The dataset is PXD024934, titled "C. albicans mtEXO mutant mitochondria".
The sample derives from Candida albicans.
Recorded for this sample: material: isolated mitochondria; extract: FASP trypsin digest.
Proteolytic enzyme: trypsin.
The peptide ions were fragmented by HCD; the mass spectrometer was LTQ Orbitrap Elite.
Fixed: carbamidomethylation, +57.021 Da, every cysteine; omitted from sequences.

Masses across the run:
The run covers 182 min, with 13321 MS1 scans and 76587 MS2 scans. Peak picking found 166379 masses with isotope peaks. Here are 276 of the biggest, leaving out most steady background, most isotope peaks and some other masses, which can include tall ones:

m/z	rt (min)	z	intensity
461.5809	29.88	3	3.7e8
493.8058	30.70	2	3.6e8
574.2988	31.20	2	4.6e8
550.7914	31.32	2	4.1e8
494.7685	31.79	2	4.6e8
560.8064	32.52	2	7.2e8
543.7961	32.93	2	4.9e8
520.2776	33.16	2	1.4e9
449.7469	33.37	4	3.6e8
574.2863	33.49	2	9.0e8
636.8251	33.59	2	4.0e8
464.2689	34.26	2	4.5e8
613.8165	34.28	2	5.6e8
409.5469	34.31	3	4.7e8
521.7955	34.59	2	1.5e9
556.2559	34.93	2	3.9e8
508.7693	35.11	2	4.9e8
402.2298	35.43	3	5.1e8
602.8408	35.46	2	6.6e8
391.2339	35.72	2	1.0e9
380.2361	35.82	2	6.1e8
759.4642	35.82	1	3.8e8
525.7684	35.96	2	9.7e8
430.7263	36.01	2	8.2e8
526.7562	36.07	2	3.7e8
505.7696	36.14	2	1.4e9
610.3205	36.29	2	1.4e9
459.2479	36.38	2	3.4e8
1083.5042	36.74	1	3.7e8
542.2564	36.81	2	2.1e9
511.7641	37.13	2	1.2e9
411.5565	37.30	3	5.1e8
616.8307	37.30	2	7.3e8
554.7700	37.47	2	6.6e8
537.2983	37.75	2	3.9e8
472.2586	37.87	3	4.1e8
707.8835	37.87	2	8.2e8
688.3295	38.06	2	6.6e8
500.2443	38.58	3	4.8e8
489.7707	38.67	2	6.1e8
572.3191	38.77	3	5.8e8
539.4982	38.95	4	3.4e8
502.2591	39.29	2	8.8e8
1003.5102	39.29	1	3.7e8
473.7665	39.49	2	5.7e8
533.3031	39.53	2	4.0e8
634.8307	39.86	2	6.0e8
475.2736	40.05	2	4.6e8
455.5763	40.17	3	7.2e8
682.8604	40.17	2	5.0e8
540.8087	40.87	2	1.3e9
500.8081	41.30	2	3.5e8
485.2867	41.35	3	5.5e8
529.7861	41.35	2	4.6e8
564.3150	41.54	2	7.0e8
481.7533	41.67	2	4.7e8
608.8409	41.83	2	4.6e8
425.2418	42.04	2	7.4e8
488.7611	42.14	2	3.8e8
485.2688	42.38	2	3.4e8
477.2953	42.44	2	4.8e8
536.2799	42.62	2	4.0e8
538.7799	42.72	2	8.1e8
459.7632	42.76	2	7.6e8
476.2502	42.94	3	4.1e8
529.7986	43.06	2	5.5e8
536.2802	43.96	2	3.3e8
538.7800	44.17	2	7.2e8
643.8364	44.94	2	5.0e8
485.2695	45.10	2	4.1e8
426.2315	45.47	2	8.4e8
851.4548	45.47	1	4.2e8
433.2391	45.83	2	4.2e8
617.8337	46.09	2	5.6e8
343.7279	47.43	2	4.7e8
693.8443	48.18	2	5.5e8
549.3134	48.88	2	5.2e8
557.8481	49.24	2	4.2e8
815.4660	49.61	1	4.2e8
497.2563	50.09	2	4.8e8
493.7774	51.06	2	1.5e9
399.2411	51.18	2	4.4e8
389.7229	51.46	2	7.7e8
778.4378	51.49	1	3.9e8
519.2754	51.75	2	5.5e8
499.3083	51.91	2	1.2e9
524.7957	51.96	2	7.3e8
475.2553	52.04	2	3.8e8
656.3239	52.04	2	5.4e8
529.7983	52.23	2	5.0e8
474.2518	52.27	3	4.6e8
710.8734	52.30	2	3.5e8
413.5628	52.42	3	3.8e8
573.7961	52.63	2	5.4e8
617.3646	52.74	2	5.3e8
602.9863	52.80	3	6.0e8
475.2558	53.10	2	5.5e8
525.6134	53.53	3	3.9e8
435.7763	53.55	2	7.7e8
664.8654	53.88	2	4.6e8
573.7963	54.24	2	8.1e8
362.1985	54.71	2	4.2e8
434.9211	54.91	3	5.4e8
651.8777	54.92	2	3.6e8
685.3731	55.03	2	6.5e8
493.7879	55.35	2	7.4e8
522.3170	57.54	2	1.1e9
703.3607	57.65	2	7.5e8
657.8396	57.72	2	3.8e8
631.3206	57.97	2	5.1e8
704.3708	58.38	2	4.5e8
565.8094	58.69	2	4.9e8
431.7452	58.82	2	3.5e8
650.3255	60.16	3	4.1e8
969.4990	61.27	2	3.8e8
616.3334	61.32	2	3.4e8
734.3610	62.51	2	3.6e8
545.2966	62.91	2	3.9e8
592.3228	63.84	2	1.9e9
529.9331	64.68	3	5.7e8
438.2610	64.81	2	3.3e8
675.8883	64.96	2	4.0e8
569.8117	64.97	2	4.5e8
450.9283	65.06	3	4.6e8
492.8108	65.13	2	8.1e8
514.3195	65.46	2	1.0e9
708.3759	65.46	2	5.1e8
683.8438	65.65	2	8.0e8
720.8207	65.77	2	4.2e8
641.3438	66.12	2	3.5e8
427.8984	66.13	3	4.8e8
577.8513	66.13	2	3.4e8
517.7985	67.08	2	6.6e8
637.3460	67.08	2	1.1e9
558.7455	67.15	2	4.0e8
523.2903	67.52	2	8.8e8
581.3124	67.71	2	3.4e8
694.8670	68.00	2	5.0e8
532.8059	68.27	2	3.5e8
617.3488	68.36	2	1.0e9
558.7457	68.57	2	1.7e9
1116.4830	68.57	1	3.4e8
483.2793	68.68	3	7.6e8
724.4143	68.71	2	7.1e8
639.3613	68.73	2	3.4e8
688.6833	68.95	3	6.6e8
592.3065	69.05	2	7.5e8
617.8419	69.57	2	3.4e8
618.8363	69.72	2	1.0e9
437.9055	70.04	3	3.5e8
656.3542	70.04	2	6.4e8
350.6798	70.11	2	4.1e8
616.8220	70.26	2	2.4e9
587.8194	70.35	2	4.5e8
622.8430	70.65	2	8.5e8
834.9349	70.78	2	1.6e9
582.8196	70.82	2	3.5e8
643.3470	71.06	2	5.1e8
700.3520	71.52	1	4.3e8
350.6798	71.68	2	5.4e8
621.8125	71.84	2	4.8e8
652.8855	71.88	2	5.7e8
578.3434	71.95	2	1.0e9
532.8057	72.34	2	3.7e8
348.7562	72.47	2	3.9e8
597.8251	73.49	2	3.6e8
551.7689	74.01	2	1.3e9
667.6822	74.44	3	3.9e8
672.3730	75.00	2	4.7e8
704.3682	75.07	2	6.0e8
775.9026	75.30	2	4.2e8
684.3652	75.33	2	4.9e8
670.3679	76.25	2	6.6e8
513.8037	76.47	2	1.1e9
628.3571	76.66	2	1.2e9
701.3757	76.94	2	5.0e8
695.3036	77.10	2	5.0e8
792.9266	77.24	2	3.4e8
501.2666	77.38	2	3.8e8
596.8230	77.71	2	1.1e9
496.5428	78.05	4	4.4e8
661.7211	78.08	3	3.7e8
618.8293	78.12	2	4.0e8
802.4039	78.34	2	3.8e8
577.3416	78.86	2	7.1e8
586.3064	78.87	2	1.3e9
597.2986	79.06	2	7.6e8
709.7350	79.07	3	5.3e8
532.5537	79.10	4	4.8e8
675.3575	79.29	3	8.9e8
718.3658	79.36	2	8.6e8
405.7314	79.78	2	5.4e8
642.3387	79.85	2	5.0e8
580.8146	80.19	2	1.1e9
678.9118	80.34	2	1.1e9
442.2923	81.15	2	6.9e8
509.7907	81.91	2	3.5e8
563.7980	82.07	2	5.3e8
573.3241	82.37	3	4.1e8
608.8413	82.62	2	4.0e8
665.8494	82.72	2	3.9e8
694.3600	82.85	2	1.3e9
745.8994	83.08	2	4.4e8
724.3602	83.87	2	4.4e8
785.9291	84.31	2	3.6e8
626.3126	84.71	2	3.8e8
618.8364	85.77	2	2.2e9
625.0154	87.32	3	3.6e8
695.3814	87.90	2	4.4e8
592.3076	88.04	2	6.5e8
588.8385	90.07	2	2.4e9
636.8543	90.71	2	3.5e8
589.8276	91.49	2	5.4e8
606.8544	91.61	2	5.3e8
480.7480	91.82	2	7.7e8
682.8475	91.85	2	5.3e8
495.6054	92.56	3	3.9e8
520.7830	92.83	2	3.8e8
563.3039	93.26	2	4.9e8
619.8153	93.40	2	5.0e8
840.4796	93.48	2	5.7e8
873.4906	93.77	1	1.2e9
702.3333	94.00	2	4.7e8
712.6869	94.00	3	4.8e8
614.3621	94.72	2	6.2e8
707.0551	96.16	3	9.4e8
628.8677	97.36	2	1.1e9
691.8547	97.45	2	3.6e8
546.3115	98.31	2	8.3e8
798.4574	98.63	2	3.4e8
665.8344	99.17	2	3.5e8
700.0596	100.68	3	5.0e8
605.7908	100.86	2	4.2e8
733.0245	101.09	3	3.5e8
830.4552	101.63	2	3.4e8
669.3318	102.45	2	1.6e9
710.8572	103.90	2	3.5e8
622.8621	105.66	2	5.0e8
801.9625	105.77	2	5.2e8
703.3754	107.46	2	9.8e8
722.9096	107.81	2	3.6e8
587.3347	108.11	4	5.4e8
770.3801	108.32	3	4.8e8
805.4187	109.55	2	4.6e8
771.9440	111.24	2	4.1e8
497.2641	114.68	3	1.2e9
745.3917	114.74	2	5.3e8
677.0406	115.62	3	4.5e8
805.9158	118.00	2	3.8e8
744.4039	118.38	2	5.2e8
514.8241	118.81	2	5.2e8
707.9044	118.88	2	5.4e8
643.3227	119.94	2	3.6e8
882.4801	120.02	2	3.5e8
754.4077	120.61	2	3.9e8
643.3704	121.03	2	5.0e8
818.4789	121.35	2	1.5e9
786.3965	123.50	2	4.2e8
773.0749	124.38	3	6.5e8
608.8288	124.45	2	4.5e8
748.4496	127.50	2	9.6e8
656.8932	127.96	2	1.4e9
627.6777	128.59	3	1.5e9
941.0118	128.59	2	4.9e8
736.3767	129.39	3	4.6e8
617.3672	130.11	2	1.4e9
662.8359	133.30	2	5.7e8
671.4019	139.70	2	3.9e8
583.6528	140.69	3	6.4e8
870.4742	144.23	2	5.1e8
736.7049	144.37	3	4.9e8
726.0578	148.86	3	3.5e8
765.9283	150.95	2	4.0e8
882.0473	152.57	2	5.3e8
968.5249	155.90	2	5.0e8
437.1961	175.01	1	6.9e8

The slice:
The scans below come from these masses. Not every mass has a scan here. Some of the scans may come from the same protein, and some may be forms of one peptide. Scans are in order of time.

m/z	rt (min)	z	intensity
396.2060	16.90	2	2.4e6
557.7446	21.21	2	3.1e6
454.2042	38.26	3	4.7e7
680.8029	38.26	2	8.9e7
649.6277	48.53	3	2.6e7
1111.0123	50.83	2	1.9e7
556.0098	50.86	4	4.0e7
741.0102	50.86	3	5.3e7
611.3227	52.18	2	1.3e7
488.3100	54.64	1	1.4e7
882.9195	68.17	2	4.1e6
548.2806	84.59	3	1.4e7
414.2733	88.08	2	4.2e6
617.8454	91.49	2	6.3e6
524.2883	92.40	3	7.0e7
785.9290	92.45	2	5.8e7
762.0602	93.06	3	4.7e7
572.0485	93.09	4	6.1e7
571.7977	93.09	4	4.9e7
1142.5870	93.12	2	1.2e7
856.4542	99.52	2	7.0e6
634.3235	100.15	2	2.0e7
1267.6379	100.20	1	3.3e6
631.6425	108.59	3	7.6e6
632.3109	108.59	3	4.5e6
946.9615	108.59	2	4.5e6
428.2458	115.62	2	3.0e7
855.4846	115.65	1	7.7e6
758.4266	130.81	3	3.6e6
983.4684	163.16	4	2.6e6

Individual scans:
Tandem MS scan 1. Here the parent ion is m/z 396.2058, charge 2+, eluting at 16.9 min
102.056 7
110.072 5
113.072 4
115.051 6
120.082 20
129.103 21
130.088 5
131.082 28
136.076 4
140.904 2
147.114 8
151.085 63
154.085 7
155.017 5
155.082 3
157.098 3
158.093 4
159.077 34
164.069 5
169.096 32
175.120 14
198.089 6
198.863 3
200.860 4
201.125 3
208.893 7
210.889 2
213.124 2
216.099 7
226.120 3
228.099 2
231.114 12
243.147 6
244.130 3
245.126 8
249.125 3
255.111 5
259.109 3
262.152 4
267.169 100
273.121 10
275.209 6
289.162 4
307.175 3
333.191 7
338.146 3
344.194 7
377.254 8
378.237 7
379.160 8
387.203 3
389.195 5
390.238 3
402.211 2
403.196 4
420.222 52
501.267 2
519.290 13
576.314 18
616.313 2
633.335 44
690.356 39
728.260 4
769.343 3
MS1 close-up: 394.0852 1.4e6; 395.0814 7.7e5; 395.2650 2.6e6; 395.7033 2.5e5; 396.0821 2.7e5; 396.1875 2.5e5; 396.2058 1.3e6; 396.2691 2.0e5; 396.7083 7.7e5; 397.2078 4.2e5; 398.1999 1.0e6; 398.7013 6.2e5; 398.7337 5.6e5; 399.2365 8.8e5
Annotated peaks: 175.120 is y1, 262.152 is y2, 333.191 is y3, 420.222 is y4, 519.290 is y5, 576.314 is y6, 633.335 is y7, 690.356 is y8, 159.077 is b2, 216.099 is b3, 273.121 is b4, 158.093 is y1-NH3, 245.126 is y2-NH3, 402.211 is y4-H2O, 403.196 is y4-NH3, 616.313 is y7-NH3, 198.089 is b3-H2O, 255.111 is b4-H2O, 131.082 is a2, 387.203 is p-H2O++, 115.051 is GG internal, 129.103 is GV-CO internal, 157.098 is GV internal, 226.120 is GVS-H2O internal, 244.130 is GVS internal
Matches:
- TGGGVSASR (99%)
Source protein: FACT complex subunit POB3 (POB3, Q5ALL8)

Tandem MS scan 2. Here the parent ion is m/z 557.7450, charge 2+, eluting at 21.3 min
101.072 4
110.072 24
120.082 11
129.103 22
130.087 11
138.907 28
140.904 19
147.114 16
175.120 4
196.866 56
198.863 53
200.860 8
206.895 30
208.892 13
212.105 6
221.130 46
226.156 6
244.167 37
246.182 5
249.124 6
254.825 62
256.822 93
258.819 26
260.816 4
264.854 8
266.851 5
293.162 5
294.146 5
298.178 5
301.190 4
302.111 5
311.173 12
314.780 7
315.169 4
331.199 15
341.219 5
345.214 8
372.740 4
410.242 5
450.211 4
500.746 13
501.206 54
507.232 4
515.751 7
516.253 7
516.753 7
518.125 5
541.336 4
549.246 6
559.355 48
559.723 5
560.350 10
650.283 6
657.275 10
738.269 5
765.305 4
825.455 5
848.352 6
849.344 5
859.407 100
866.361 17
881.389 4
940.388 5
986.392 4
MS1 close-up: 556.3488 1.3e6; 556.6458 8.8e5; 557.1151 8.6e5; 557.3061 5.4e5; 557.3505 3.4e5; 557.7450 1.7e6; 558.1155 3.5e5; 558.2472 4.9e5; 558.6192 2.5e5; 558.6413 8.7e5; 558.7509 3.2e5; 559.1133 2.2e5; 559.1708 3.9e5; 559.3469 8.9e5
Annotated peaks: 147.114 is y1, 650.283 is y6, 765.305 is y7, 866.361 is y8, 249.124 is b2, 129.103 is y1-H2O, 130.087 is y1-NH3, 848.352 is y8-H2O, 849.344 is y8-NH3, 221.130 is a2, 110.072 is imm. H, 120.082 is imm. F
Matches:
- TFTDAESGHK with a sodium ion in place of a proton (+21.982 Da) (unlocalised) (40%)
Source protein: Dihydroorotate dehydrogenase (quinone), mitochondrial (URA9, Q874I4), if the peptide is right

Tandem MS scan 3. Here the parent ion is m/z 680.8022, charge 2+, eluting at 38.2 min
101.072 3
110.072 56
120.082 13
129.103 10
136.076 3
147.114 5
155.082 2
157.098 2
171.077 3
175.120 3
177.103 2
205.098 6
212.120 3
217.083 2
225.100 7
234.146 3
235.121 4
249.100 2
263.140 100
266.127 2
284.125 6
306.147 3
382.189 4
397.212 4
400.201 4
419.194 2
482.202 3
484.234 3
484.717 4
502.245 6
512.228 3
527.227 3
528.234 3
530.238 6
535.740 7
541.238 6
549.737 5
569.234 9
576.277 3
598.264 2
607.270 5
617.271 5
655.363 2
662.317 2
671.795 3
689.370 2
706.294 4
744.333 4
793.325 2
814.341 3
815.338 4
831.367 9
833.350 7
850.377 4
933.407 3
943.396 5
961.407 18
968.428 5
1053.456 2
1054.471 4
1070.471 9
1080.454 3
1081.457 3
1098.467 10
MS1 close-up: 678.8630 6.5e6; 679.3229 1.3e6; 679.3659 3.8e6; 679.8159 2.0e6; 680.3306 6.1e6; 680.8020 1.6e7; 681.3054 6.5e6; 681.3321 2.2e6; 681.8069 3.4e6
Annotated peaks: 263.140 is y2, 400.201 is y3, 744.333 is y6, 831.367 is y7, 968.428 is y8, 484.717 is y8++, 528.234 is y9++, 607.270 is y11++, 205.098 is b2, 306.147 is b3, 530.238 is b5, 617.271 is b6, 833.350 is b8, 961.407 is b9, 1098.467 is b10, 549.737 is b10++, 598.264 is b11++, 382.189 is y3-H2O, 814.341 is y7-NH3, 512.228 is b5-H2O, 815.338 is b8-H2O, 943.396 is b9-H2O, 1080.454 is b10-H2O, 177.103 is a2, 502.245 is a5, 933.407 is a9, 1070.471 is a10, 671.795 is p-H2O++, 217.083 is SE internal, 225.100 is SH internal, 235.121 is HP internal, 266.127 is QH internal, 482.202 is SEQH internal, 101.072 is imm. Q, 110.072 is imm. H, 120.082 is imm. F, 1081.457 is b10-H2O isotope
Matches:
- FGTSHSSEQHPF (99%)
Source protein: Dihydroorotate dehydrogenase (quinone), mitochondrial (URA9, Q874I4)

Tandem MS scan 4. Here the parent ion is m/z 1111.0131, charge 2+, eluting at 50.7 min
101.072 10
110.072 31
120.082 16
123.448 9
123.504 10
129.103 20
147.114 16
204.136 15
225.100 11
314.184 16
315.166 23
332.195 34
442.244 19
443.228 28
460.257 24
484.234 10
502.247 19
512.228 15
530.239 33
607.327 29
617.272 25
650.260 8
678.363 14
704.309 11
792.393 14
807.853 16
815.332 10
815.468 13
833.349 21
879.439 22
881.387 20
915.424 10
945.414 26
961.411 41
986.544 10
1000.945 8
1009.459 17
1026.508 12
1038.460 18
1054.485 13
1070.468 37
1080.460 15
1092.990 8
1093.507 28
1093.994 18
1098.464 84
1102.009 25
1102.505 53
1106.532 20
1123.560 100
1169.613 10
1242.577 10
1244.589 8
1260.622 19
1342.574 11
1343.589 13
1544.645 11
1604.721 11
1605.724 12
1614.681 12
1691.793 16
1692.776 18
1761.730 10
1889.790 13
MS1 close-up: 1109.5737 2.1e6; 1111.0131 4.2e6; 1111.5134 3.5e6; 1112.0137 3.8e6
Relative to scan 3, this peptide measures about 860.42 Da heavier. Shared peaks include that scan's b5, b6, b8, b9 and b10. Shifted by that mass: that scan's y2 to 1123.560 (y10 here), y3 to 1260.622 (y11 here), y7 to 1691.793 (y15 here).
Annotated peaks: 147.114 is y1, 204.136 is y2, 332.195 is y3, 460.257 is y4, 607.327 is y5, 678.363 is y6, 792.393 is y7, 879.439 is y8, 1026.508 is y9, 1123.560 is y10, 1260.622 is y11, 1691.793 is y15, 530.239 is b5, 617.272 is b6, 704.309 is b7, 833.349 is b8, 961.411 is b9, 1098.464 is b10, 1342.574 is b12, 1614.681 is b15, 807.853 is b15++, 881.387 is b16++, 945.414 is b17++, 1009.459 is b18++, 129.103 is y1-H2O, 314.184 is y3-H2O, 315.166 is y3-NH3, 442.244 is y4-H2O, 443.228 is y4-NH3, 1106.532 is y10-NH3, 512.228 is b5-H2O, 815.332 is b8-H2O, 1080.460 is b10-H2O, 1000.945 is b18-NH3++, 502.247 is a5, 1070.468 is a10, 1102.009 is p-H2O++, 1102.505 is p-NH3++, 225.100 is SH internal, 101.072 is imm. Q, 110.072 is imm. H, 120.082 is imm. F, 1343.589 is b12 isotope
Matches:
- FGTSHSSEQHPFSNAFQQGK (99%)
Source protein: Dihydroorotate dehydrogenase (quinone), mitochondrial (URA9, Q874I4)

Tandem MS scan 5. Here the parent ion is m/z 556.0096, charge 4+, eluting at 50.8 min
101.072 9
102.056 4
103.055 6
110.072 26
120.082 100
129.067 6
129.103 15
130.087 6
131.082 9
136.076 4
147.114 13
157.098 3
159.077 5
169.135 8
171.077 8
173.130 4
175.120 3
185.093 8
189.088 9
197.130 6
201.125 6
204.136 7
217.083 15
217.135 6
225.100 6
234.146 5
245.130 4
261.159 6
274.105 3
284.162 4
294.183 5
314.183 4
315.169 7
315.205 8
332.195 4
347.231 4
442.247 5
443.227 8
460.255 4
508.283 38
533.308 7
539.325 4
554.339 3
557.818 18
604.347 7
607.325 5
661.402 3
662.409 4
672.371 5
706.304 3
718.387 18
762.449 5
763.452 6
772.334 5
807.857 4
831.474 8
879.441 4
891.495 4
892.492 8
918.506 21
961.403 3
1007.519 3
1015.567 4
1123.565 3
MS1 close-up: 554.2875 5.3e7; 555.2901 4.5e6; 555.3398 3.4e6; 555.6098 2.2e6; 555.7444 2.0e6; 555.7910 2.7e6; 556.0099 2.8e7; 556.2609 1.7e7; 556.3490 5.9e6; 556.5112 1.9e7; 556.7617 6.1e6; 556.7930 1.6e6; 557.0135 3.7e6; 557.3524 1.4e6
The same neutral mass as scan 4, in a different charge state and at about the same time. Shared peaks include scan 4's b15++, y1, y2, y3, y4, y5, y8 and y10.
Annotated peaks: 147.114 is y1, 204.136 is y2, 332.195 is y3, 460.255 is y4, 607.325 is y5, 879.441 is y8, 1123.565 is y10, 961.403 is b9, 772.334 is b14++, 807.857 is b15++, 129.103 is y1-H2O, 130.087 is y1-NH3, 314.183 is y3-H2O, 315.169 is y3-NH3, 442.247 is y4-H2O, 443.227 is y4-NH3, 706.304 is b13-H2O++, 101.072 is imm. Q, 102.056 is imm. E, 110.072 is imm. H, 120.082 is imm. F
Matches:
- FGTSHSSEQHPFSNAFQQGK (90%)
Source protein: Dihydroorotate dehydrogenase (quinone), mitochondrial (URA9, Q874I4)

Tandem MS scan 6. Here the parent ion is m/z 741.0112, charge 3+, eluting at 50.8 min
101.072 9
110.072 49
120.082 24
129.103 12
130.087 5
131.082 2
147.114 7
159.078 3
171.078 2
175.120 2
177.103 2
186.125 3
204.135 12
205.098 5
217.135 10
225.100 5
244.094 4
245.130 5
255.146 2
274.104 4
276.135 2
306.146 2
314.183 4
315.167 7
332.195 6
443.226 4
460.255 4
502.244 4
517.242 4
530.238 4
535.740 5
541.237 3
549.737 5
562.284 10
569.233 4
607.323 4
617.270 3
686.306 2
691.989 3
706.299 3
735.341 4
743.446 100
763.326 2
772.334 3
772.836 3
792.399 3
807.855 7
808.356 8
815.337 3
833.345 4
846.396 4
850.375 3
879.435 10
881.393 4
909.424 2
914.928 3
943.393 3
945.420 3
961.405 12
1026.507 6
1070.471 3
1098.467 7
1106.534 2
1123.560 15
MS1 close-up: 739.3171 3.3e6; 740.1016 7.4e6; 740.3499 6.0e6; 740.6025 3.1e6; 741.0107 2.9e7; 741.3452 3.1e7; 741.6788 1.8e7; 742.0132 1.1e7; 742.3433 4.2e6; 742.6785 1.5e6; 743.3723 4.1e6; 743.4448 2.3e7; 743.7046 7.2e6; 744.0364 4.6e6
Same neutral mass as scan 4, in a different charge state and at about the same time. Recurring here: that scan's y2, y3, y4, y5, y7, y8, y9 and y10.
Annotated peaks: 147.114 is y1, 204.135 is y2, 332.195 is y3, 460.255 is y4, 607.323 is y5, 792.399 is y7, 879.435 is y8, 1026.507 is y9, 1123.560 is y10, 562.284 is y10++, 846.396 is y15++, 914.928 is y16++, 691.989 is y19+++, 205.098 is b2, 306.146 is b3, 530.238 is b5, 617.270 is b6, 833.345 is b8, 961.405 is b9, 1098.467 is b10, 549.737 is b10++, 772.334 is b14++, 807.855 is b15++, 881.393 is b16++, 945.420 is b17++, 129.103 is y1-H2O, 130.087 is y1-NH3, 186.125 is y2-H2O, 314.183 is y3-H2O, 315.167 is y3-NH3, 443.226 is y4-NH3, 1106.534 is y10-NH3, 815.337 is b8-H2O, 943.393 is b9-H2O, 763.326 is b14-H2O++, 177.103 is a2, 502.244 is a5, 1070.471 is a10, 735.341 is p-NH3+++, 131.082 is GT-CO internal, 159.078 is GT internal, 217.135 is PF-CO internal, 225.100 is SH internal, 245.130 is PF internal, 276.135 is FQ internal, 517.242 is PFSNA internal, 101.072 is imm. Q, 110.072 is imm. H, 120.082 is imm. F, 772.836 is b14++ isotope, 808.356 is b15++ isotope
Matches:
- FGTSHSSEQHPFSNAFQQGK (99%)
Source protein: Dihydroorotate dehydrogenase (quinone), mitochondrial (URA9, Q874I4)

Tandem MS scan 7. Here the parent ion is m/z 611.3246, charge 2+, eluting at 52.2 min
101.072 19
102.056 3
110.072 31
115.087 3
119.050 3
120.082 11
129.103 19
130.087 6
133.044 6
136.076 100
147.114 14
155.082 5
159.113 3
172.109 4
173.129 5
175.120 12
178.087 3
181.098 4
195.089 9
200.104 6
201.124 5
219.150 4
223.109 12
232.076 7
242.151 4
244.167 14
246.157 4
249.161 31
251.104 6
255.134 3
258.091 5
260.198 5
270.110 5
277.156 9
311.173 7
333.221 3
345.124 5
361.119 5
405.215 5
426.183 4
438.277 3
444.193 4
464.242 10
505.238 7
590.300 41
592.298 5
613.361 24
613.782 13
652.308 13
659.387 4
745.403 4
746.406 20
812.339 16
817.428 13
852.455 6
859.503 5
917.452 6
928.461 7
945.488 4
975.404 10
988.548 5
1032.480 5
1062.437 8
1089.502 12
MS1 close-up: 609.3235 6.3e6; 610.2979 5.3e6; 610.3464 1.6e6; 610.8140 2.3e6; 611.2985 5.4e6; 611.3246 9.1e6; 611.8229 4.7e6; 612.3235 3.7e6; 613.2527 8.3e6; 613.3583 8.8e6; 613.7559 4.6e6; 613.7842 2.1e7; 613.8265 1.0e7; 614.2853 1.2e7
Annotated peaks: 147.114 is y1, 590.300 is y5, 817.428 is y8, 945.488 is y9, 277.156 is b2, 405.215 is b3, 129.103 is y1-H2O, 130.087 is y1-NH3, 928.461 is y9-NH3, 464.242 is y9-H2O++, 249.161 is a2, 345.124 is PCS internal, 444.193 is VPCS internal, 101.072 is imm. Q, 133.044 is imm. C(cam), 136.076 is imm. Y
Matches:
- YLQAGVPCSVK (90%)
Source protein: FACT complex subunit POB3 (POB3, Q5ALL8)

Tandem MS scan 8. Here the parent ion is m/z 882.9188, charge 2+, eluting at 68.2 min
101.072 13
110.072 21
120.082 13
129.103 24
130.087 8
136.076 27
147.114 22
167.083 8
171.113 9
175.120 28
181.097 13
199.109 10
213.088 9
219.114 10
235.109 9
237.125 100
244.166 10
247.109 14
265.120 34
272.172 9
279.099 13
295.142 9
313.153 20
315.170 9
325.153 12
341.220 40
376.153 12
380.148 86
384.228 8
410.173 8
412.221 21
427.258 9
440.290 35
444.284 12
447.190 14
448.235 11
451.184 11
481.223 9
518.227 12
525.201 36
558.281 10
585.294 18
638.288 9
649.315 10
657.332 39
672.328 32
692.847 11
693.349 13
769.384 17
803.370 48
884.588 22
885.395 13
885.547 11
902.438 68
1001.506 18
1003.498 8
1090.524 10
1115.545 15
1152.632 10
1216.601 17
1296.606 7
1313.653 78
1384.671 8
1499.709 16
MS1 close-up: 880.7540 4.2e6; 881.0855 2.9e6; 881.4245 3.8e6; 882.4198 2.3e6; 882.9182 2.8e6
Annotated peaks: 175.120 is y1, 448.235 is y3, 585.294 is y4, 672.328 is y5, 803.370 is y6, 902.438 is y7, 1001.506 is y8, 1115.545 is y9, 558.281 is y9++, 1216.601 is y10, 1313.653 is y11, 657.332 is y11++, 1384.671 is y12, 692.847 is y12++, 1499.709 is y13, 265.120 is b2, 380.148 is b3, 451.184 is b4, 247.109 is b2-H2O, 237.125 is a2, 171.113 is PT-CO internal, 181.097 is PT-H2O internal, 199.109 is PT internal, 279.099 is YD internal, 295.142 is PTN-H2O internal, 313.153 is PTN internal, 315.170 is TNV internal, 412.221 is PTNV internal, 447.190 is YDAP internal, 110.072 is imm. H, 136.076 is imm. Y, 693.349 is y12++ isotope
Matches:
- TYDAPTNVVMSHCLR with an M+1 precursor (99%)
Source protein: FACT complex subunit POB3 (POB3, Q5ALL8)

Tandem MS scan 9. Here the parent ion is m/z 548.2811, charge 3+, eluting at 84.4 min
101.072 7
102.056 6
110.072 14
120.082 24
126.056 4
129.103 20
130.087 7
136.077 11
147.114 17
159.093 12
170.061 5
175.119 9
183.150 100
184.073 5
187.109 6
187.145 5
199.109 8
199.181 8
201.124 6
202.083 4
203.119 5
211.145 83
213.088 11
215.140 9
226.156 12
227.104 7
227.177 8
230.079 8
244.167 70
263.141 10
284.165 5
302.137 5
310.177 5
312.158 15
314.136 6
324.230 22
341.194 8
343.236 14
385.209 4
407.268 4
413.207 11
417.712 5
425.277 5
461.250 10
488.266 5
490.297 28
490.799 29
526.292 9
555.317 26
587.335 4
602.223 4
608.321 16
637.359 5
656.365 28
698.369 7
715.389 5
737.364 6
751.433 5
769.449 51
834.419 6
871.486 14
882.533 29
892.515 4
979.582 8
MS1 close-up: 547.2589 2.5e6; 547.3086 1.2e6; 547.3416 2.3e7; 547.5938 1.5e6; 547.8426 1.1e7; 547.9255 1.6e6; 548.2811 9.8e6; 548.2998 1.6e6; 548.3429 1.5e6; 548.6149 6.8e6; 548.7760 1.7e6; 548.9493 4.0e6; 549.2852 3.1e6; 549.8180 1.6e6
Annotated peaks: 147.114 is y1, 341.194 is y3, 488.266 is y4, 587.335 is y5, 715.389 is y6, 871.486 is y8, 230.079 is b2, 129.103 is y1-H2O, 130.087 is y1-NH3, 698.369 is y6-NH3, 202.083 is a2, 101.072 is imm. Q, 110.072 is imm. H, 120.082 is imm. F
Matches:
- NDQSDVLGVQVFGHK (90%)
Source protein: Dihydroorotate dehydrogenase (quinone), mitochondrial (URA9, Q874I4)
Likely co-fragmented peptide: LPIITPDVPK, charge 2, m/z 546.84; its peaks: 211.145 is b2, 244.167 is y2, 324.230 is b3, 343.236 is y3, 555.317 is y5, 656.365 is y6, 769.449 is y7, 882.533 is y8

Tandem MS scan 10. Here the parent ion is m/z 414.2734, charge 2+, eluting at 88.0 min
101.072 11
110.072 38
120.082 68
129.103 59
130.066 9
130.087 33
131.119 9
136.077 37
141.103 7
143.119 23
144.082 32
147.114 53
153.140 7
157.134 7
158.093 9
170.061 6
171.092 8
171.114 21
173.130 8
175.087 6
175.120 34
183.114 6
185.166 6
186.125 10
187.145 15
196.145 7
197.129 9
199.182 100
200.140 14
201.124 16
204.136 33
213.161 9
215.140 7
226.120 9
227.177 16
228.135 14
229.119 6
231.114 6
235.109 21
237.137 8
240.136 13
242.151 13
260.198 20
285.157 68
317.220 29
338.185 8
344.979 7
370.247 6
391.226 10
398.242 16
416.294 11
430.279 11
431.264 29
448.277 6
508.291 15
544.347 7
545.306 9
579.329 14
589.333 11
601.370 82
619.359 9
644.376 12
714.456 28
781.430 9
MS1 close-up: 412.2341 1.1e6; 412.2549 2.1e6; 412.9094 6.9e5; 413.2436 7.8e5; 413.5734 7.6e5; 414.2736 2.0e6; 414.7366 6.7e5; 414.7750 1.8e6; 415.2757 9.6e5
Annotated peaks: 147.114 is y1, 204.136 is y2, 317.220 is y3, 431.264 is y4, 544.347 is y5, 601.370 is y6, 714.456 is y7, 227.177 is b2, 129.103 is y1-H2O, 130.087 is y1-NH3, 186.125 is y2-H2O, 199.182 is a2, 285.157 is GIN internal, 398.242 is LGIN internal
Matches:
- LLGINLGK (99%)
Source protein: Dihydroorotate dehydrogenase (quinone), mitochondrial (URA9, Q874I4)

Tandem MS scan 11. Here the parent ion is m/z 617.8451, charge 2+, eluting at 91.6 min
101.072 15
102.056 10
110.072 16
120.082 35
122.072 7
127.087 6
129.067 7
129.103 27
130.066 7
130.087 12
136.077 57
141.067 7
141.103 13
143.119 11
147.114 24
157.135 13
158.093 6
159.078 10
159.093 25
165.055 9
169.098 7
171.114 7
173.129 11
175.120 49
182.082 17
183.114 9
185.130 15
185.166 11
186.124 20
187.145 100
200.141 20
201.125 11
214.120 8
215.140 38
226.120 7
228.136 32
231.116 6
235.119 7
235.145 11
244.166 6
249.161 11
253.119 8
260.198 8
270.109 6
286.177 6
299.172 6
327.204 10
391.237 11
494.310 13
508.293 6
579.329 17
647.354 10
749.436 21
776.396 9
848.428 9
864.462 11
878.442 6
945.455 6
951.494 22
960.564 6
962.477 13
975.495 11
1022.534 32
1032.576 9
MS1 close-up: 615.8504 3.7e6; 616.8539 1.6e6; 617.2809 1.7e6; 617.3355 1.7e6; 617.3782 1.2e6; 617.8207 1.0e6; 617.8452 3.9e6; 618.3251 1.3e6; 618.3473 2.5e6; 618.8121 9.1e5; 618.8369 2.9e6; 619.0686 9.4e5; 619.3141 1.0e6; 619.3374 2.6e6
Annotated peaks: 147.114 is y1, 260.198 is y2, 201.125 is b2, 878.442 is b8, 975.495 is b9, 129.103 is y1-H2O, 130.087 is y1-NH3, 183.114 is b2-H2O, 173.129 is a2, 110.072 is imm. H
Matches:
- TVHLPNDTPLK (35%)
Source protein: Ubiquitin-protein transferase activating protein (CDC20, A0A1D8PPK6), if the peptide is right

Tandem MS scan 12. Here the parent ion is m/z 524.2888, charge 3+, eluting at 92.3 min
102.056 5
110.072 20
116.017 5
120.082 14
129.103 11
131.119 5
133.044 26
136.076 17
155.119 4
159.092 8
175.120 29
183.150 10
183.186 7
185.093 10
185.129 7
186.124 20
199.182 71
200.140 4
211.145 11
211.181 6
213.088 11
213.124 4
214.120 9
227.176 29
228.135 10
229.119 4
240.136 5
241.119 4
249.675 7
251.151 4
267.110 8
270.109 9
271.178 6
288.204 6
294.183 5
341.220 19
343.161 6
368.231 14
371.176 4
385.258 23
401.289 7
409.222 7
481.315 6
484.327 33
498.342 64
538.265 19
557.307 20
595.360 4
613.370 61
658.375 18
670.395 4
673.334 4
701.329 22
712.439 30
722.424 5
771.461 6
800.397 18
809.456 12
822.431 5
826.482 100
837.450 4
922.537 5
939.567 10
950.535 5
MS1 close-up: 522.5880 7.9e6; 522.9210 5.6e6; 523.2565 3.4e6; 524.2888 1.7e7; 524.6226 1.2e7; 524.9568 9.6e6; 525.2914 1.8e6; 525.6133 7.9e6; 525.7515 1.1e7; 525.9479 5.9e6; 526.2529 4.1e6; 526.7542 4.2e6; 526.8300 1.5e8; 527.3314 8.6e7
Annotated peaks: 175.120 is y1, 288.204 is y2, 401.289 is y3, 498.342 is y4, 249.675 is y4++, 658.375 is y5, 771.461 is y6, 409.222 is b4, 538.265 is b5, 701.329 is b6, 800.397 is b7, 271.178 is y2-NH3, 481.315 is y4-NH3, 673.334 is a6, 371.176 is LCP internal, 102.056 is imm. E, 110.072 is imm. H, 133.044 is imm. C(cam), 136.076 is imm. Y
Matches:
- SAIHEYVLCPLIR (99%)
Source protein: Dihydroorotate dehydrogenase (quinone), mitochondrial (URA9, Q874I4)

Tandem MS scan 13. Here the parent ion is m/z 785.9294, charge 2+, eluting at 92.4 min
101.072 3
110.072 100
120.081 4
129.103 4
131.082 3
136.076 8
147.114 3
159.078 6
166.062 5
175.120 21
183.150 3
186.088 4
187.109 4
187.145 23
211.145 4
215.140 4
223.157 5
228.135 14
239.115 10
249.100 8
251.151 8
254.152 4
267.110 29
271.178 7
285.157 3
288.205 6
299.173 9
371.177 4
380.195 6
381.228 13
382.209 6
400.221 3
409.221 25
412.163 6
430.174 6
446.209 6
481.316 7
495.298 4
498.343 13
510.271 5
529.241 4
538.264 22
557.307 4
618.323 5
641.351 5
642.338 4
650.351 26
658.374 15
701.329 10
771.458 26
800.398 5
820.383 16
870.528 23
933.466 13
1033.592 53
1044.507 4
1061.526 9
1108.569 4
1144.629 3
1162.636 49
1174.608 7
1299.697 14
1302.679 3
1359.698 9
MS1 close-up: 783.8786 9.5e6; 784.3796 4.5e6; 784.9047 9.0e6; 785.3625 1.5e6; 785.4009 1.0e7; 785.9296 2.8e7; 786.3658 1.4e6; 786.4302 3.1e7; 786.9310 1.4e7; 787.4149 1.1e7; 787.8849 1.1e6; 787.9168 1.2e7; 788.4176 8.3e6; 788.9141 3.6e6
Same neutral mass as scan 12, in a different charge state and at about the same time. Shared peaks include that scan's b5, b6, b7, y1, y2, y4, y5 and y6.
Annotated peaks: 175.120 is y1, 288.205 is y2, 498.343 is y4, 658.374 is y5, 771.458 is y6, 870.528 is y7, 1033.592 is y8, 1162.636 is y9, 1299.697 is y10, 650.351 is y10++, 159.078 is b2, 409.221 is b4, 538.264 is b5, 701.329 is b6, 800.398 is b7, 271.178 is y2-NH3, 481.316 is y4-NH3, 641.351 is y5-NH3, 1144.629 is y9-H2O, 254.152 is b3-H2O, 131.082 is a2, 381.228 is a4, 510.271 is a5, 183.150 is PL-CO internal, 211.145 is PL internal, 223.157 is IH-CO internal, 239.115 is HE-CO internal, 249.100 is HE-H2O internal, 251.151 is IH internal, 267.110 is HE internal, 371.177 is LCP internal, 380.195 is IHE internal, 412.163 is HEY-H2O internal, 430.174 is HEY internal, 529.241 is HEYV internal, 110.072 is imm. H, 136.076 is imm. Y
Matches:
- SAIHEYVLCPLIR (99%)
Source protein: Dihydroorotate dehydrogenase (quinone), mitochondrial (URA9, Q874I4)

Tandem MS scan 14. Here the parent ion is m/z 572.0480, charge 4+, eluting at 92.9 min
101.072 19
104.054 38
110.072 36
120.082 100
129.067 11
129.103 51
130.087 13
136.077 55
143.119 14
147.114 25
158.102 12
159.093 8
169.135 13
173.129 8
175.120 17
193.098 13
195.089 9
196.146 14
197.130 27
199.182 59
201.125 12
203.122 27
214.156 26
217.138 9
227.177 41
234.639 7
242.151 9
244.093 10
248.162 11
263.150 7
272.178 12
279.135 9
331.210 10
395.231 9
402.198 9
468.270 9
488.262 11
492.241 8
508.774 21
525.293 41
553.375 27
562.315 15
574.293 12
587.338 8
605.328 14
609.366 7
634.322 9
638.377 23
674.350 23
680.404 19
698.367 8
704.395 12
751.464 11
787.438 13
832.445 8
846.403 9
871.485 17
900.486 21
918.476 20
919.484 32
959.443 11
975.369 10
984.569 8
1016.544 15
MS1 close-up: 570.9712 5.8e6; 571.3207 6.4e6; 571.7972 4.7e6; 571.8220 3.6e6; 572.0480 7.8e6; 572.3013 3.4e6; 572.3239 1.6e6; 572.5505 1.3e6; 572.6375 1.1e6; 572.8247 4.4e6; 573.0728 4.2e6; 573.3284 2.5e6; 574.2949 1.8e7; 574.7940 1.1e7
Annotated peaks: 147.114 is y1, 488.262 is y4, 587.338 is y5, 871.485 is y8, 984.569 is y9, 227.177 is b2, 129.103 is y1-H2O, 130.087 is y1-NH3, 698.367 is y6-NH3, 199.182 is a2, 101.072 is imm. Q, 110.072 is imm. H, 120.082 is imm. F
Matches:
- LLDDGKNDQSDVLGVQVFGHK with an M+1 precursor (90%)
Source protein: Dihydroorotate dehydrogenase (quinone), mitochondrial (URA9, Q874I4)

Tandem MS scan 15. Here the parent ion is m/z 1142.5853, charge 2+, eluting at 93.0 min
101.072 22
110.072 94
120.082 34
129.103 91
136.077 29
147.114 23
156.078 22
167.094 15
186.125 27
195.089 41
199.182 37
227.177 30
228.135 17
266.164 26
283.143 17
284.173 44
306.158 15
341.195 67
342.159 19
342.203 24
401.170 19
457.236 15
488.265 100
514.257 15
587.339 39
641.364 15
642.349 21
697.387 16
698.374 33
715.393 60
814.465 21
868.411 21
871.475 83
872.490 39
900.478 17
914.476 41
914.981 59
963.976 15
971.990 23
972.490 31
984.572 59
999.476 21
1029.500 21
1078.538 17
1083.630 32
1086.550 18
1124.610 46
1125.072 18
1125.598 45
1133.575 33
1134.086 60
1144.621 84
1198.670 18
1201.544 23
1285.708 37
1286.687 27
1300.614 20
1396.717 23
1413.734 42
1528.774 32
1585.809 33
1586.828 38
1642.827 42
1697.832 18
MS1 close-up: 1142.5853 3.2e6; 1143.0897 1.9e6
Relative to scan 9, this peptide measures about 641.33 Da heavier. Shared peaks include that scan's y1, y3, y4, y5, y6 and y8.
Annotated peaks: 147.114 is y1, 284.173 is y2, 341.195 is y3, 488.265 is y4, 587.339 is y5, 715.393 is y6, 814.465 is y7, 871.475 is y8, 984.572 is y9, 1083.630 is y10, 1198.670 is y11, 1285.708 is y12, 1413.734 is y13, 1528.774 is y14, 1642.827 is y15, 914.476 is y17++, 971.990 is y18++, 1029.500 is y19++, 227.177 is b2, 342.203 is b3, 457.236 is b4, 514.257 is b5, 642.349 is b6, 999.476 is b9, 1201.544 is b11, 1300.614 is b12, 1697.832 is b16, 972.490 is b18++, 129.103 is y1-H2O, 266.164 is y2-H2O, 698.374 is y6-NH3, 1396.717 is y13-NH3, 963.976 is b18-NH3++, 199.182 is a2, 1133.575 is p-H2O++, 1134.086 is p-NH3++, 167.094 is GH-CO internal, 186.125 is GK internal, 195.089 is GH internal, 228.135 is VQ internal, 342.159 is FGH internal, 401.170 is LDDG internal, 101.072 is imm. Q, 110.072 is imm. H, 120.082 is imm. F, 914.981 is y17++ isotope
Matches:
- LLDDGKNDQSDVLGVQVFGHK (99%)
Source protein: Dihydroorotate dehydrogenase (quinone), mitochondrial (URA9, Q874I4)

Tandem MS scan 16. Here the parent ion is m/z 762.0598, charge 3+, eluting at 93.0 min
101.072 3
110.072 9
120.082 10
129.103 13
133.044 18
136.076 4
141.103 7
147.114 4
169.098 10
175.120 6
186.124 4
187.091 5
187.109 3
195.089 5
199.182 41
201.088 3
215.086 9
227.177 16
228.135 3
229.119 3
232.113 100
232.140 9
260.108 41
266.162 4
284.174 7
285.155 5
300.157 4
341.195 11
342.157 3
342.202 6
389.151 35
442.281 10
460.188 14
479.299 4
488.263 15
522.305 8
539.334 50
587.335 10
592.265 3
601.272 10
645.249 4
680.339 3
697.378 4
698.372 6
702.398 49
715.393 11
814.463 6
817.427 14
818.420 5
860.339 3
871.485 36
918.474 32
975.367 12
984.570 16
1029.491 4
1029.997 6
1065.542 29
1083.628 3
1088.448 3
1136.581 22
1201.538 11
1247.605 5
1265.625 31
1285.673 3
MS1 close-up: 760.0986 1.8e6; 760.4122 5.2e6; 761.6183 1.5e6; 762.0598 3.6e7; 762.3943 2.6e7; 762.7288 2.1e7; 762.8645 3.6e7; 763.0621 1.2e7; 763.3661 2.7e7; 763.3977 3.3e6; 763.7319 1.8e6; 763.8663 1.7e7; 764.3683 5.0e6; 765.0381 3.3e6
Same neutral mass as scan 15, in a different charge state and at about the same time. The peaks in common include that scan's y4, y5, y6, y7, y8, y9, y10 and y19++.
Annotated peaks: 147.114 is y1, 284.174 is y2, 341.195 is y3, 488.263 is y4, 587.335 is y5, 715.393 is y6, 814.463 is y7, 871.485 is y8, 984.570 is y9, 1083.628 is y10, 1029.491 is y19++, 227.177 is b2, 342.202 is b3, 1201.538 is b11, 601.272 is b11++, 129.103 is y1-H2O, 266.162 is y2-H2O, 698.372 is y6-NH3, 592.265 is b11-H2O++, 199.182 is a2, 285.155 is GVQ internal, 342.157 is FGH internal, 101.072 is imm. Q, 110.072 is imm. H, 120.082 is imm. F, 1029.997 is y19++ isotope
Matches:
- LLDDGKNDQSDVLGVQVFGHK (99%)
Source protein: Dihydroorotate dehydrogenase (quinone), mitochondrial (URA9, Q874I4)

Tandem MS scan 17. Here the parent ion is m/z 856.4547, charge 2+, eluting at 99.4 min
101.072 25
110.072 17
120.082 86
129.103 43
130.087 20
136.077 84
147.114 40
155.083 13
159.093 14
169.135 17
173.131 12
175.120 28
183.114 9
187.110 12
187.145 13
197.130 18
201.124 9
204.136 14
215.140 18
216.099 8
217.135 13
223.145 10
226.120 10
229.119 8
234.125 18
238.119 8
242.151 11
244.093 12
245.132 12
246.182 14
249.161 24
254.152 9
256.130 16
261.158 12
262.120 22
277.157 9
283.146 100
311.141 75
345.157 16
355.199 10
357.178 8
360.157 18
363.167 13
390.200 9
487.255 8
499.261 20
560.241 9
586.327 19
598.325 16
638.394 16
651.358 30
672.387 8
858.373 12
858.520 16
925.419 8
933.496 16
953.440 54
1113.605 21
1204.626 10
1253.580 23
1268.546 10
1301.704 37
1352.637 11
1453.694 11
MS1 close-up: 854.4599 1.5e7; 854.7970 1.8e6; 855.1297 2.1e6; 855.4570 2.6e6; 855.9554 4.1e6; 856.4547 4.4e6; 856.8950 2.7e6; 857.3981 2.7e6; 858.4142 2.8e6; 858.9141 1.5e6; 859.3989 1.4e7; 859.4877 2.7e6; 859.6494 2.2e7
Annotated peaks: 147.114 is y1, 246.182 is y2, 933.496 is y8, 1301.704 is y12, 651.358 is y12++, 311.141 is b2, 1352.637 is b12, 129.103 is y1-H2O, 130.087 is y1-NH3, 672.387 is y6-H2O, 283.146 is a2, 155.083 is PG internal, 169.135 is VP-CO internal, 187.145 is TI-CO internal, 197.130 is VP internal, 215.140 is TI internal, 216.099 is EN-CO internal, 238.119 is PGT-H2O internal, 244.093 is EN internal, 254.152 is VPG internal, 256.130 is PGT internal, 355.199 is VPGT internal, 357.178 is IEN internal, 120.082 is imm. F, 136.077 is imm. Y
Matches:
- FYVPGTIENETTIVK with an M+1 precursor (99%)
Source protein: FACT complex subunit POB3 (POB3, Q5ALL8)

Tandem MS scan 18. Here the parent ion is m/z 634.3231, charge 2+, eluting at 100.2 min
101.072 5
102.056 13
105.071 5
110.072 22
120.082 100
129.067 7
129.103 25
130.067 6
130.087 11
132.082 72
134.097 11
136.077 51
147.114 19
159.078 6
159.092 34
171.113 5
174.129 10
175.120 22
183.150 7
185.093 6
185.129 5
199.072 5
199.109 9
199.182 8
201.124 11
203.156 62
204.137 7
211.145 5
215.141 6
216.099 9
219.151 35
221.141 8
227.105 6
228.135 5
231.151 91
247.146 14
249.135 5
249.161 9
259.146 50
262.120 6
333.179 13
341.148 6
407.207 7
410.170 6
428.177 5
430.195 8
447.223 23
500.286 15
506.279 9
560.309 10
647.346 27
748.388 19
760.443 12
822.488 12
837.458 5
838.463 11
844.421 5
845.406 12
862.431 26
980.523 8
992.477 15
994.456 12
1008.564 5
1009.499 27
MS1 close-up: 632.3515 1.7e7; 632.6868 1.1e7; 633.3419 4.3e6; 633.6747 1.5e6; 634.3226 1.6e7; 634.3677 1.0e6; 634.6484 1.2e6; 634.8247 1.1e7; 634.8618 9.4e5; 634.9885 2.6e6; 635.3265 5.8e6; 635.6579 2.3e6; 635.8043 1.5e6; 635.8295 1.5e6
Annotated peaks: 175.120 is y1, 500.286 is y4, 647.346 is y5, 760.443 is y6, 980.523 is y8, 159.078 is b2, 102.056 is imm. E, 120.082 is imm. F, 136.077 is imm. Y
Matches:
- ASEGYLFPLDR (99%)
Source protein: FACT complex subunit POB3 (POB3, Q5ALL8)

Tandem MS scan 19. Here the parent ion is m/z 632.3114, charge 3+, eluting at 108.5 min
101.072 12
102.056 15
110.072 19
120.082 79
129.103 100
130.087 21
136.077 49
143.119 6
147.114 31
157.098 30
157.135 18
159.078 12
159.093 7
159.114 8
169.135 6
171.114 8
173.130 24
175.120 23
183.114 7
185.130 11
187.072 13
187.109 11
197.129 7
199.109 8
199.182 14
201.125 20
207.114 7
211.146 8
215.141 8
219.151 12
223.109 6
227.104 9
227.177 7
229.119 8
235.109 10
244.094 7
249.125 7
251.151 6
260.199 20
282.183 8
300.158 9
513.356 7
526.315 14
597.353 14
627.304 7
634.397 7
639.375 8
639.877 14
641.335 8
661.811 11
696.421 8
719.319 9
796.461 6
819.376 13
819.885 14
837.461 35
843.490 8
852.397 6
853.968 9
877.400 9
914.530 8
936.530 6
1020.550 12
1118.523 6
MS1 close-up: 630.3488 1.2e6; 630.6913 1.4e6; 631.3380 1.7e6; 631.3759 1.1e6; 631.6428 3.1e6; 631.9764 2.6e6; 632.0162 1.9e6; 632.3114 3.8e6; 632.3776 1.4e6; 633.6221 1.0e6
Annotated peaks: 147.114 is y1, 260.199 is y2, 1118.523 is y9, 661.811 is y11++, 719.319 is y12++, 819.376 is y14++, 157.098 is b2, 130.087 is y1-NH3, 129.103 is a2, 101.072 is imm. Q, 110.072 is imm. H, 120.082 is imm. F, 819.885 is y14++ isotope
Matches:
- GVVSLDGFDHDDFTQLK with an M+2 precursor (90%)
Source protein: FACT complex subunit POB3 (POB3, Q5ALL8)

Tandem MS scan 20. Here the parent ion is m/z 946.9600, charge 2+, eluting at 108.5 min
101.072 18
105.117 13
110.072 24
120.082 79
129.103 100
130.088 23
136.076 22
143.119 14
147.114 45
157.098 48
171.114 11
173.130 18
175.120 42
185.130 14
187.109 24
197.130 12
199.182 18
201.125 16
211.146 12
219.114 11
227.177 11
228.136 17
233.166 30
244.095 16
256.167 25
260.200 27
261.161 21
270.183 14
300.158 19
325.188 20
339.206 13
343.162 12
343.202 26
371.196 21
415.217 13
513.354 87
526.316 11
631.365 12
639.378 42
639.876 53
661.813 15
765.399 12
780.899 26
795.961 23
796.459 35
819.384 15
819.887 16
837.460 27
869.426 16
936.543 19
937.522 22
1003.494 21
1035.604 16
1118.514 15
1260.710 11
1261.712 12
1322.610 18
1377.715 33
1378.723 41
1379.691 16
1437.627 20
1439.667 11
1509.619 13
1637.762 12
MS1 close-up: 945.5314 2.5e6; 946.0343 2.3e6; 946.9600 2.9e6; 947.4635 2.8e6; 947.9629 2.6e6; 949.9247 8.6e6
Annotated peaks: 147.114 is y1, 260.200 is y2, 1003.494 is y8, 1118.514 is y9, 1322.610 is y11, 661.813 is y11++, 1437.627 is y12, 1637.762 is y14, 819.384 is y14++, 157.098 is b2, 256.167 is b3, 343.202 is b4, 130.088 is y1-NH3, 325.188 is b4-H2O, 129.103 is a2, 101.072 is imm. Q, 110.072 is imm. H, 120.082 is imm. F, 819.887 is y14++ isotope
Matches:
- GVVSLDGFDHDDFTQLK (99%)
Source protein: FACT complex subunit POB3 (POB3, Q5ALL8)

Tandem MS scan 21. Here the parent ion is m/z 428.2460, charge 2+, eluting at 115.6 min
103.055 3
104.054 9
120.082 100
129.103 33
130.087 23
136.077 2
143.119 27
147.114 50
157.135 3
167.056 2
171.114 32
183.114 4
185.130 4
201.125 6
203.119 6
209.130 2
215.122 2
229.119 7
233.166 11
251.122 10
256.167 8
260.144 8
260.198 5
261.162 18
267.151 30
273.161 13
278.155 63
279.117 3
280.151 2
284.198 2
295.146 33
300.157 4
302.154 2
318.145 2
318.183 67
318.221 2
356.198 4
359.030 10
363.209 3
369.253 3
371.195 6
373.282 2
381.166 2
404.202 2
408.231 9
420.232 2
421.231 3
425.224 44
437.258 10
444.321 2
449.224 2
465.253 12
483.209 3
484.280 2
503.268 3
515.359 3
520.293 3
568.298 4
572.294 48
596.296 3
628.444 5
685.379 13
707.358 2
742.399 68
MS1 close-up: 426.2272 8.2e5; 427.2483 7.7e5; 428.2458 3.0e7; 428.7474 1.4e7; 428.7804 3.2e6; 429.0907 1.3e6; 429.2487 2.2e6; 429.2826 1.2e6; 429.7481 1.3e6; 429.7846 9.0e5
Annotated peaks: 147.114 is y1, 278.155 is y2, 425.224 is y3, 572.294 is y4, 685.379 is y5, 742.399 is y6, 171.114 is b2, 284.198 is b3, 129.103 is y1-H2O, 130.087 is y1-NH3, 260.144 is y2-H2O, 143.119 is a2, 233.166 is IF-CO internal, 251.122 is FM-CO internal, 261.162 is IF internal, 267.151 is FF-CO internal, 279.117 is FM internal, 295.146 is FF internal, 318.183 is GIF internal, 408.231 is IFF internal, 465.253 is GIFF internal, 104.054 is imm. M, 120.082 is imm. F
Matches:
- LGIFFMK (99%)
Source protein: Dihydroorotate dehydrogenase (quinone), mitochondrial (URA9, Q874I4)
Likely co-fragmented peptide: LDLAAILK, charge 2, m/z 428.78; its peaks: 229.119 is b2, 260.198 is y2, 373.282 is y3, 444.321 is y4, 484.280 is b5, 515.359 is y5, 628.444 is y6

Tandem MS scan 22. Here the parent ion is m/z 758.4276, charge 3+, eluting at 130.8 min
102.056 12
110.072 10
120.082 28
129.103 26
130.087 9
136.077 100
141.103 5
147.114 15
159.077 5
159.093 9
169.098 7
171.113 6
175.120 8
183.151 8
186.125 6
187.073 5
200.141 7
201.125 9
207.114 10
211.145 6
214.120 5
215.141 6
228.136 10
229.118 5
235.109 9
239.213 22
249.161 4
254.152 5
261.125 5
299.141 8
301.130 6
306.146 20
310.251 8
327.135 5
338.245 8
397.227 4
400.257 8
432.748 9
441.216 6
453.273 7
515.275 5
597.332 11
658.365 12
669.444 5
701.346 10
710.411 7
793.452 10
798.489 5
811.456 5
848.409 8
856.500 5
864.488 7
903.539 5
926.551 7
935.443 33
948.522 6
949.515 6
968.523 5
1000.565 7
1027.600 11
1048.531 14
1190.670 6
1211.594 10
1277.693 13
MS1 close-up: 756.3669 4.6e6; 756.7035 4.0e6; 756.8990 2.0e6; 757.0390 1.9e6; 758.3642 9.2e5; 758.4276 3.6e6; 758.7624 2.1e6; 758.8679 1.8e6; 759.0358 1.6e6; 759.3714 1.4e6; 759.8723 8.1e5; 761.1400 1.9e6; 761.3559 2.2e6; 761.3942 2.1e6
Annotated peaks: none made
Matches: not identified

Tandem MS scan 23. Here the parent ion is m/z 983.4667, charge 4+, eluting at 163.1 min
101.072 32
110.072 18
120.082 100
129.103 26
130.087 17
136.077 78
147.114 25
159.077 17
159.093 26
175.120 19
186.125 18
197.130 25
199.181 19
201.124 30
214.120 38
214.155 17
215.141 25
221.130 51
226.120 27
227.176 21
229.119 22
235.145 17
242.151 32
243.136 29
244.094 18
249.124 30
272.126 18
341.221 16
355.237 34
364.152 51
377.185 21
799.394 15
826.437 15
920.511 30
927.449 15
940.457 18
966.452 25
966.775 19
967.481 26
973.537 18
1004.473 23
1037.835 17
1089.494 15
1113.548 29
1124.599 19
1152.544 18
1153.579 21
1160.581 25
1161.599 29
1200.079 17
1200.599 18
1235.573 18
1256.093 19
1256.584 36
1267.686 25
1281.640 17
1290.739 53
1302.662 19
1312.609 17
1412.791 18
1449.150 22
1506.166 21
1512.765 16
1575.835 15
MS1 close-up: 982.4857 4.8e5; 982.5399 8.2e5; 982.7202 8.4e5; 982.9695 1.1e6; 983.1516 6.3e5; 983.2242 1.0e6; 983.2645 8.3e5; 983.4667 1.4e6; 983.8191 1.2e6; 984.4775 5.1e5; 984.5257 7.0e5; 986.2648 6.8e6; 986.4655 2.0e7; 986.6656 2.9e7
Annotated peaks: 147.114 is y1, 1089.494 is y17++, 1256.093 is y20++, 966.452 is y24+++, 249.124 is b2, 364.152 is b3, 129.103 is y1-H2O, 130.087 is y1-NH3, 221.130 is a2, 101.072 is imm. Q, 110.072 is imm. H, 120.082 is imm. F, 1256.584 is y20++ isotope
Matches:
- TFDLEVN[Deamidated]VIGSNQPHVFSNIDREEQEFIESFCK with an M+2 precursor (35%)
- TFDLEVNVIGSN[Deamidated]QPHVFSNIDREEQEFIESFCK with an M+2 precursor (10%)
- TFDLEVNVIGSNQPHVFSNIDREEQEFIESFCK with an M+3 precursor (5%)
- TFDLEVNVIGSNQPHVFSN[Deamidated]IDREEQEFIESFCK with an M+2 precursor (5%)
The extra dalton could be deamidation or an isotope peak.
Source protein: FACT complex subunit POB3 (POB3, Q5ALL8), if the peptide is right

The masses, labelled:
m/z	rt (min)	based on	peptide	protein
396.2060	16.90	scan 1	TGGGVSASR	POB3
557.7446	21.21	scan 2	TFTDAESGHK, carrying a sodium ion in place of a proton (+21.982 Da) at an undetermined site (only a guess)	URA9, if the peptide is right
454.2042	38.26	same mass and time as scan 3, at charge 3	FGTSHSSEQHPF	URA9
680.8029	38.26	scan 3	FGTSHSSEQHPF	URA9
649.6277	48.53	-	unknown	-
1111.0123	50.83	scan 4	FGTSHSSEQHPFSNAFQQGK	URA9
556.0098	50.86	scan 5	FGTSHSSEQHPFSNAFQQGK	URA9
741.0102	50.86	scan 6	FGTSHSSEQHPFSNAFQQGK	URA9
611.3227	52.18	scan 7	YLQAGVPCSVK	POB3
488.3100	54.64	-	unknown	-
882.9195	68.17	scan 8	TYDAPTNVVMSHCLR with an M+1 precursor	POB3
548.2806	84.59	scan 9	NDQSDVLGVQVFGHK	URA9
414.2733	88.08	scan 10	LLGINLGK	URA9
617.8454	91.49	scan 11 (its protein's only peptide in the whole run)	TVHLPNDTPLK (only a guess)	CDC20, if the peptide is right (rests on one peptide)
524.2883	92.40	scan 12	SAIHEYVLCPLIR	URA9
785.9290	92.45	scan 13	SAIHEYVLCPLIR	URA9
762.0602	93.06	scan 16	LLDDGKNDQSDVLGVQVFGHK	URA9
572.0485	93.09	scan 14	LLDDGKNDQSDVLGVQVFGHK with an M+1 precursor	URA9
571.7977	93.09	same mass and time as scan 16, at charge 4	LLDDGKNDQSDVLGVQVFGHK	URA9
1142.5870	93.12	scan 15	LLDDGKNDQSDVLGVQVFGHK	URA9
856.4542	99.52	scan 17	FYVPGTIENETTIVK with an M+1 precursor	POB3
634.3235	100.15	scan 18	ASEGYLFPLDR	POB3
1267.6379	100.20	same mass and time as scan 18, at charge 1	ASEGYLFPLDR	POB3
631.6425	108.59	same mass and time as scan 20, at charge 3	GVVSLDGFDHDDFTQLK	POB3
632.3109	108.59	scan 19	GVVSLDGFDHDDFTQLK with an M+2 precursor	POB3
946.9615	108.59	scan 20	GVVSLDGFDHDDFTQLK	POB3
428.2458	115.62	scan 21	LGIFFMK	URA9
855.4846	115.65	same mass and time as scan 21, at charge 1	LGIFFMK	URA9
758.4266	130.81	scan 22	unknown	-
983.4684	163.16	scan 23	TFDLEVN[Deamidated]VIGSNQPHVFSNIDREEQEFIESFCK with an M+2 precursor (only a guess)	POB3, if the peptide is right

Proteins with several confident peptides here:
- Scans 1, 7, 8, 17, 18, 19 and 20: 6 peptides of FACT complex subunit POB3 (POB3, Q5ALL8). These scans cover residues 71-87, 168-182, 328-342, 359-380 and 405-413 of its 538 residues. Scan 23 may belong here too.
- Scans 3, 4, 5, 6, 9, 10, 12, 13, 14, 15, 16 and 21: 7 peptides of Dihydroorotate dehydrogenase (quinone), mitochondrial (URA9, Q874I4). These scans cover residues 59-71, 82-88, 95-115 and 200-227 of its 444 residues. Scan 2 may belong here too.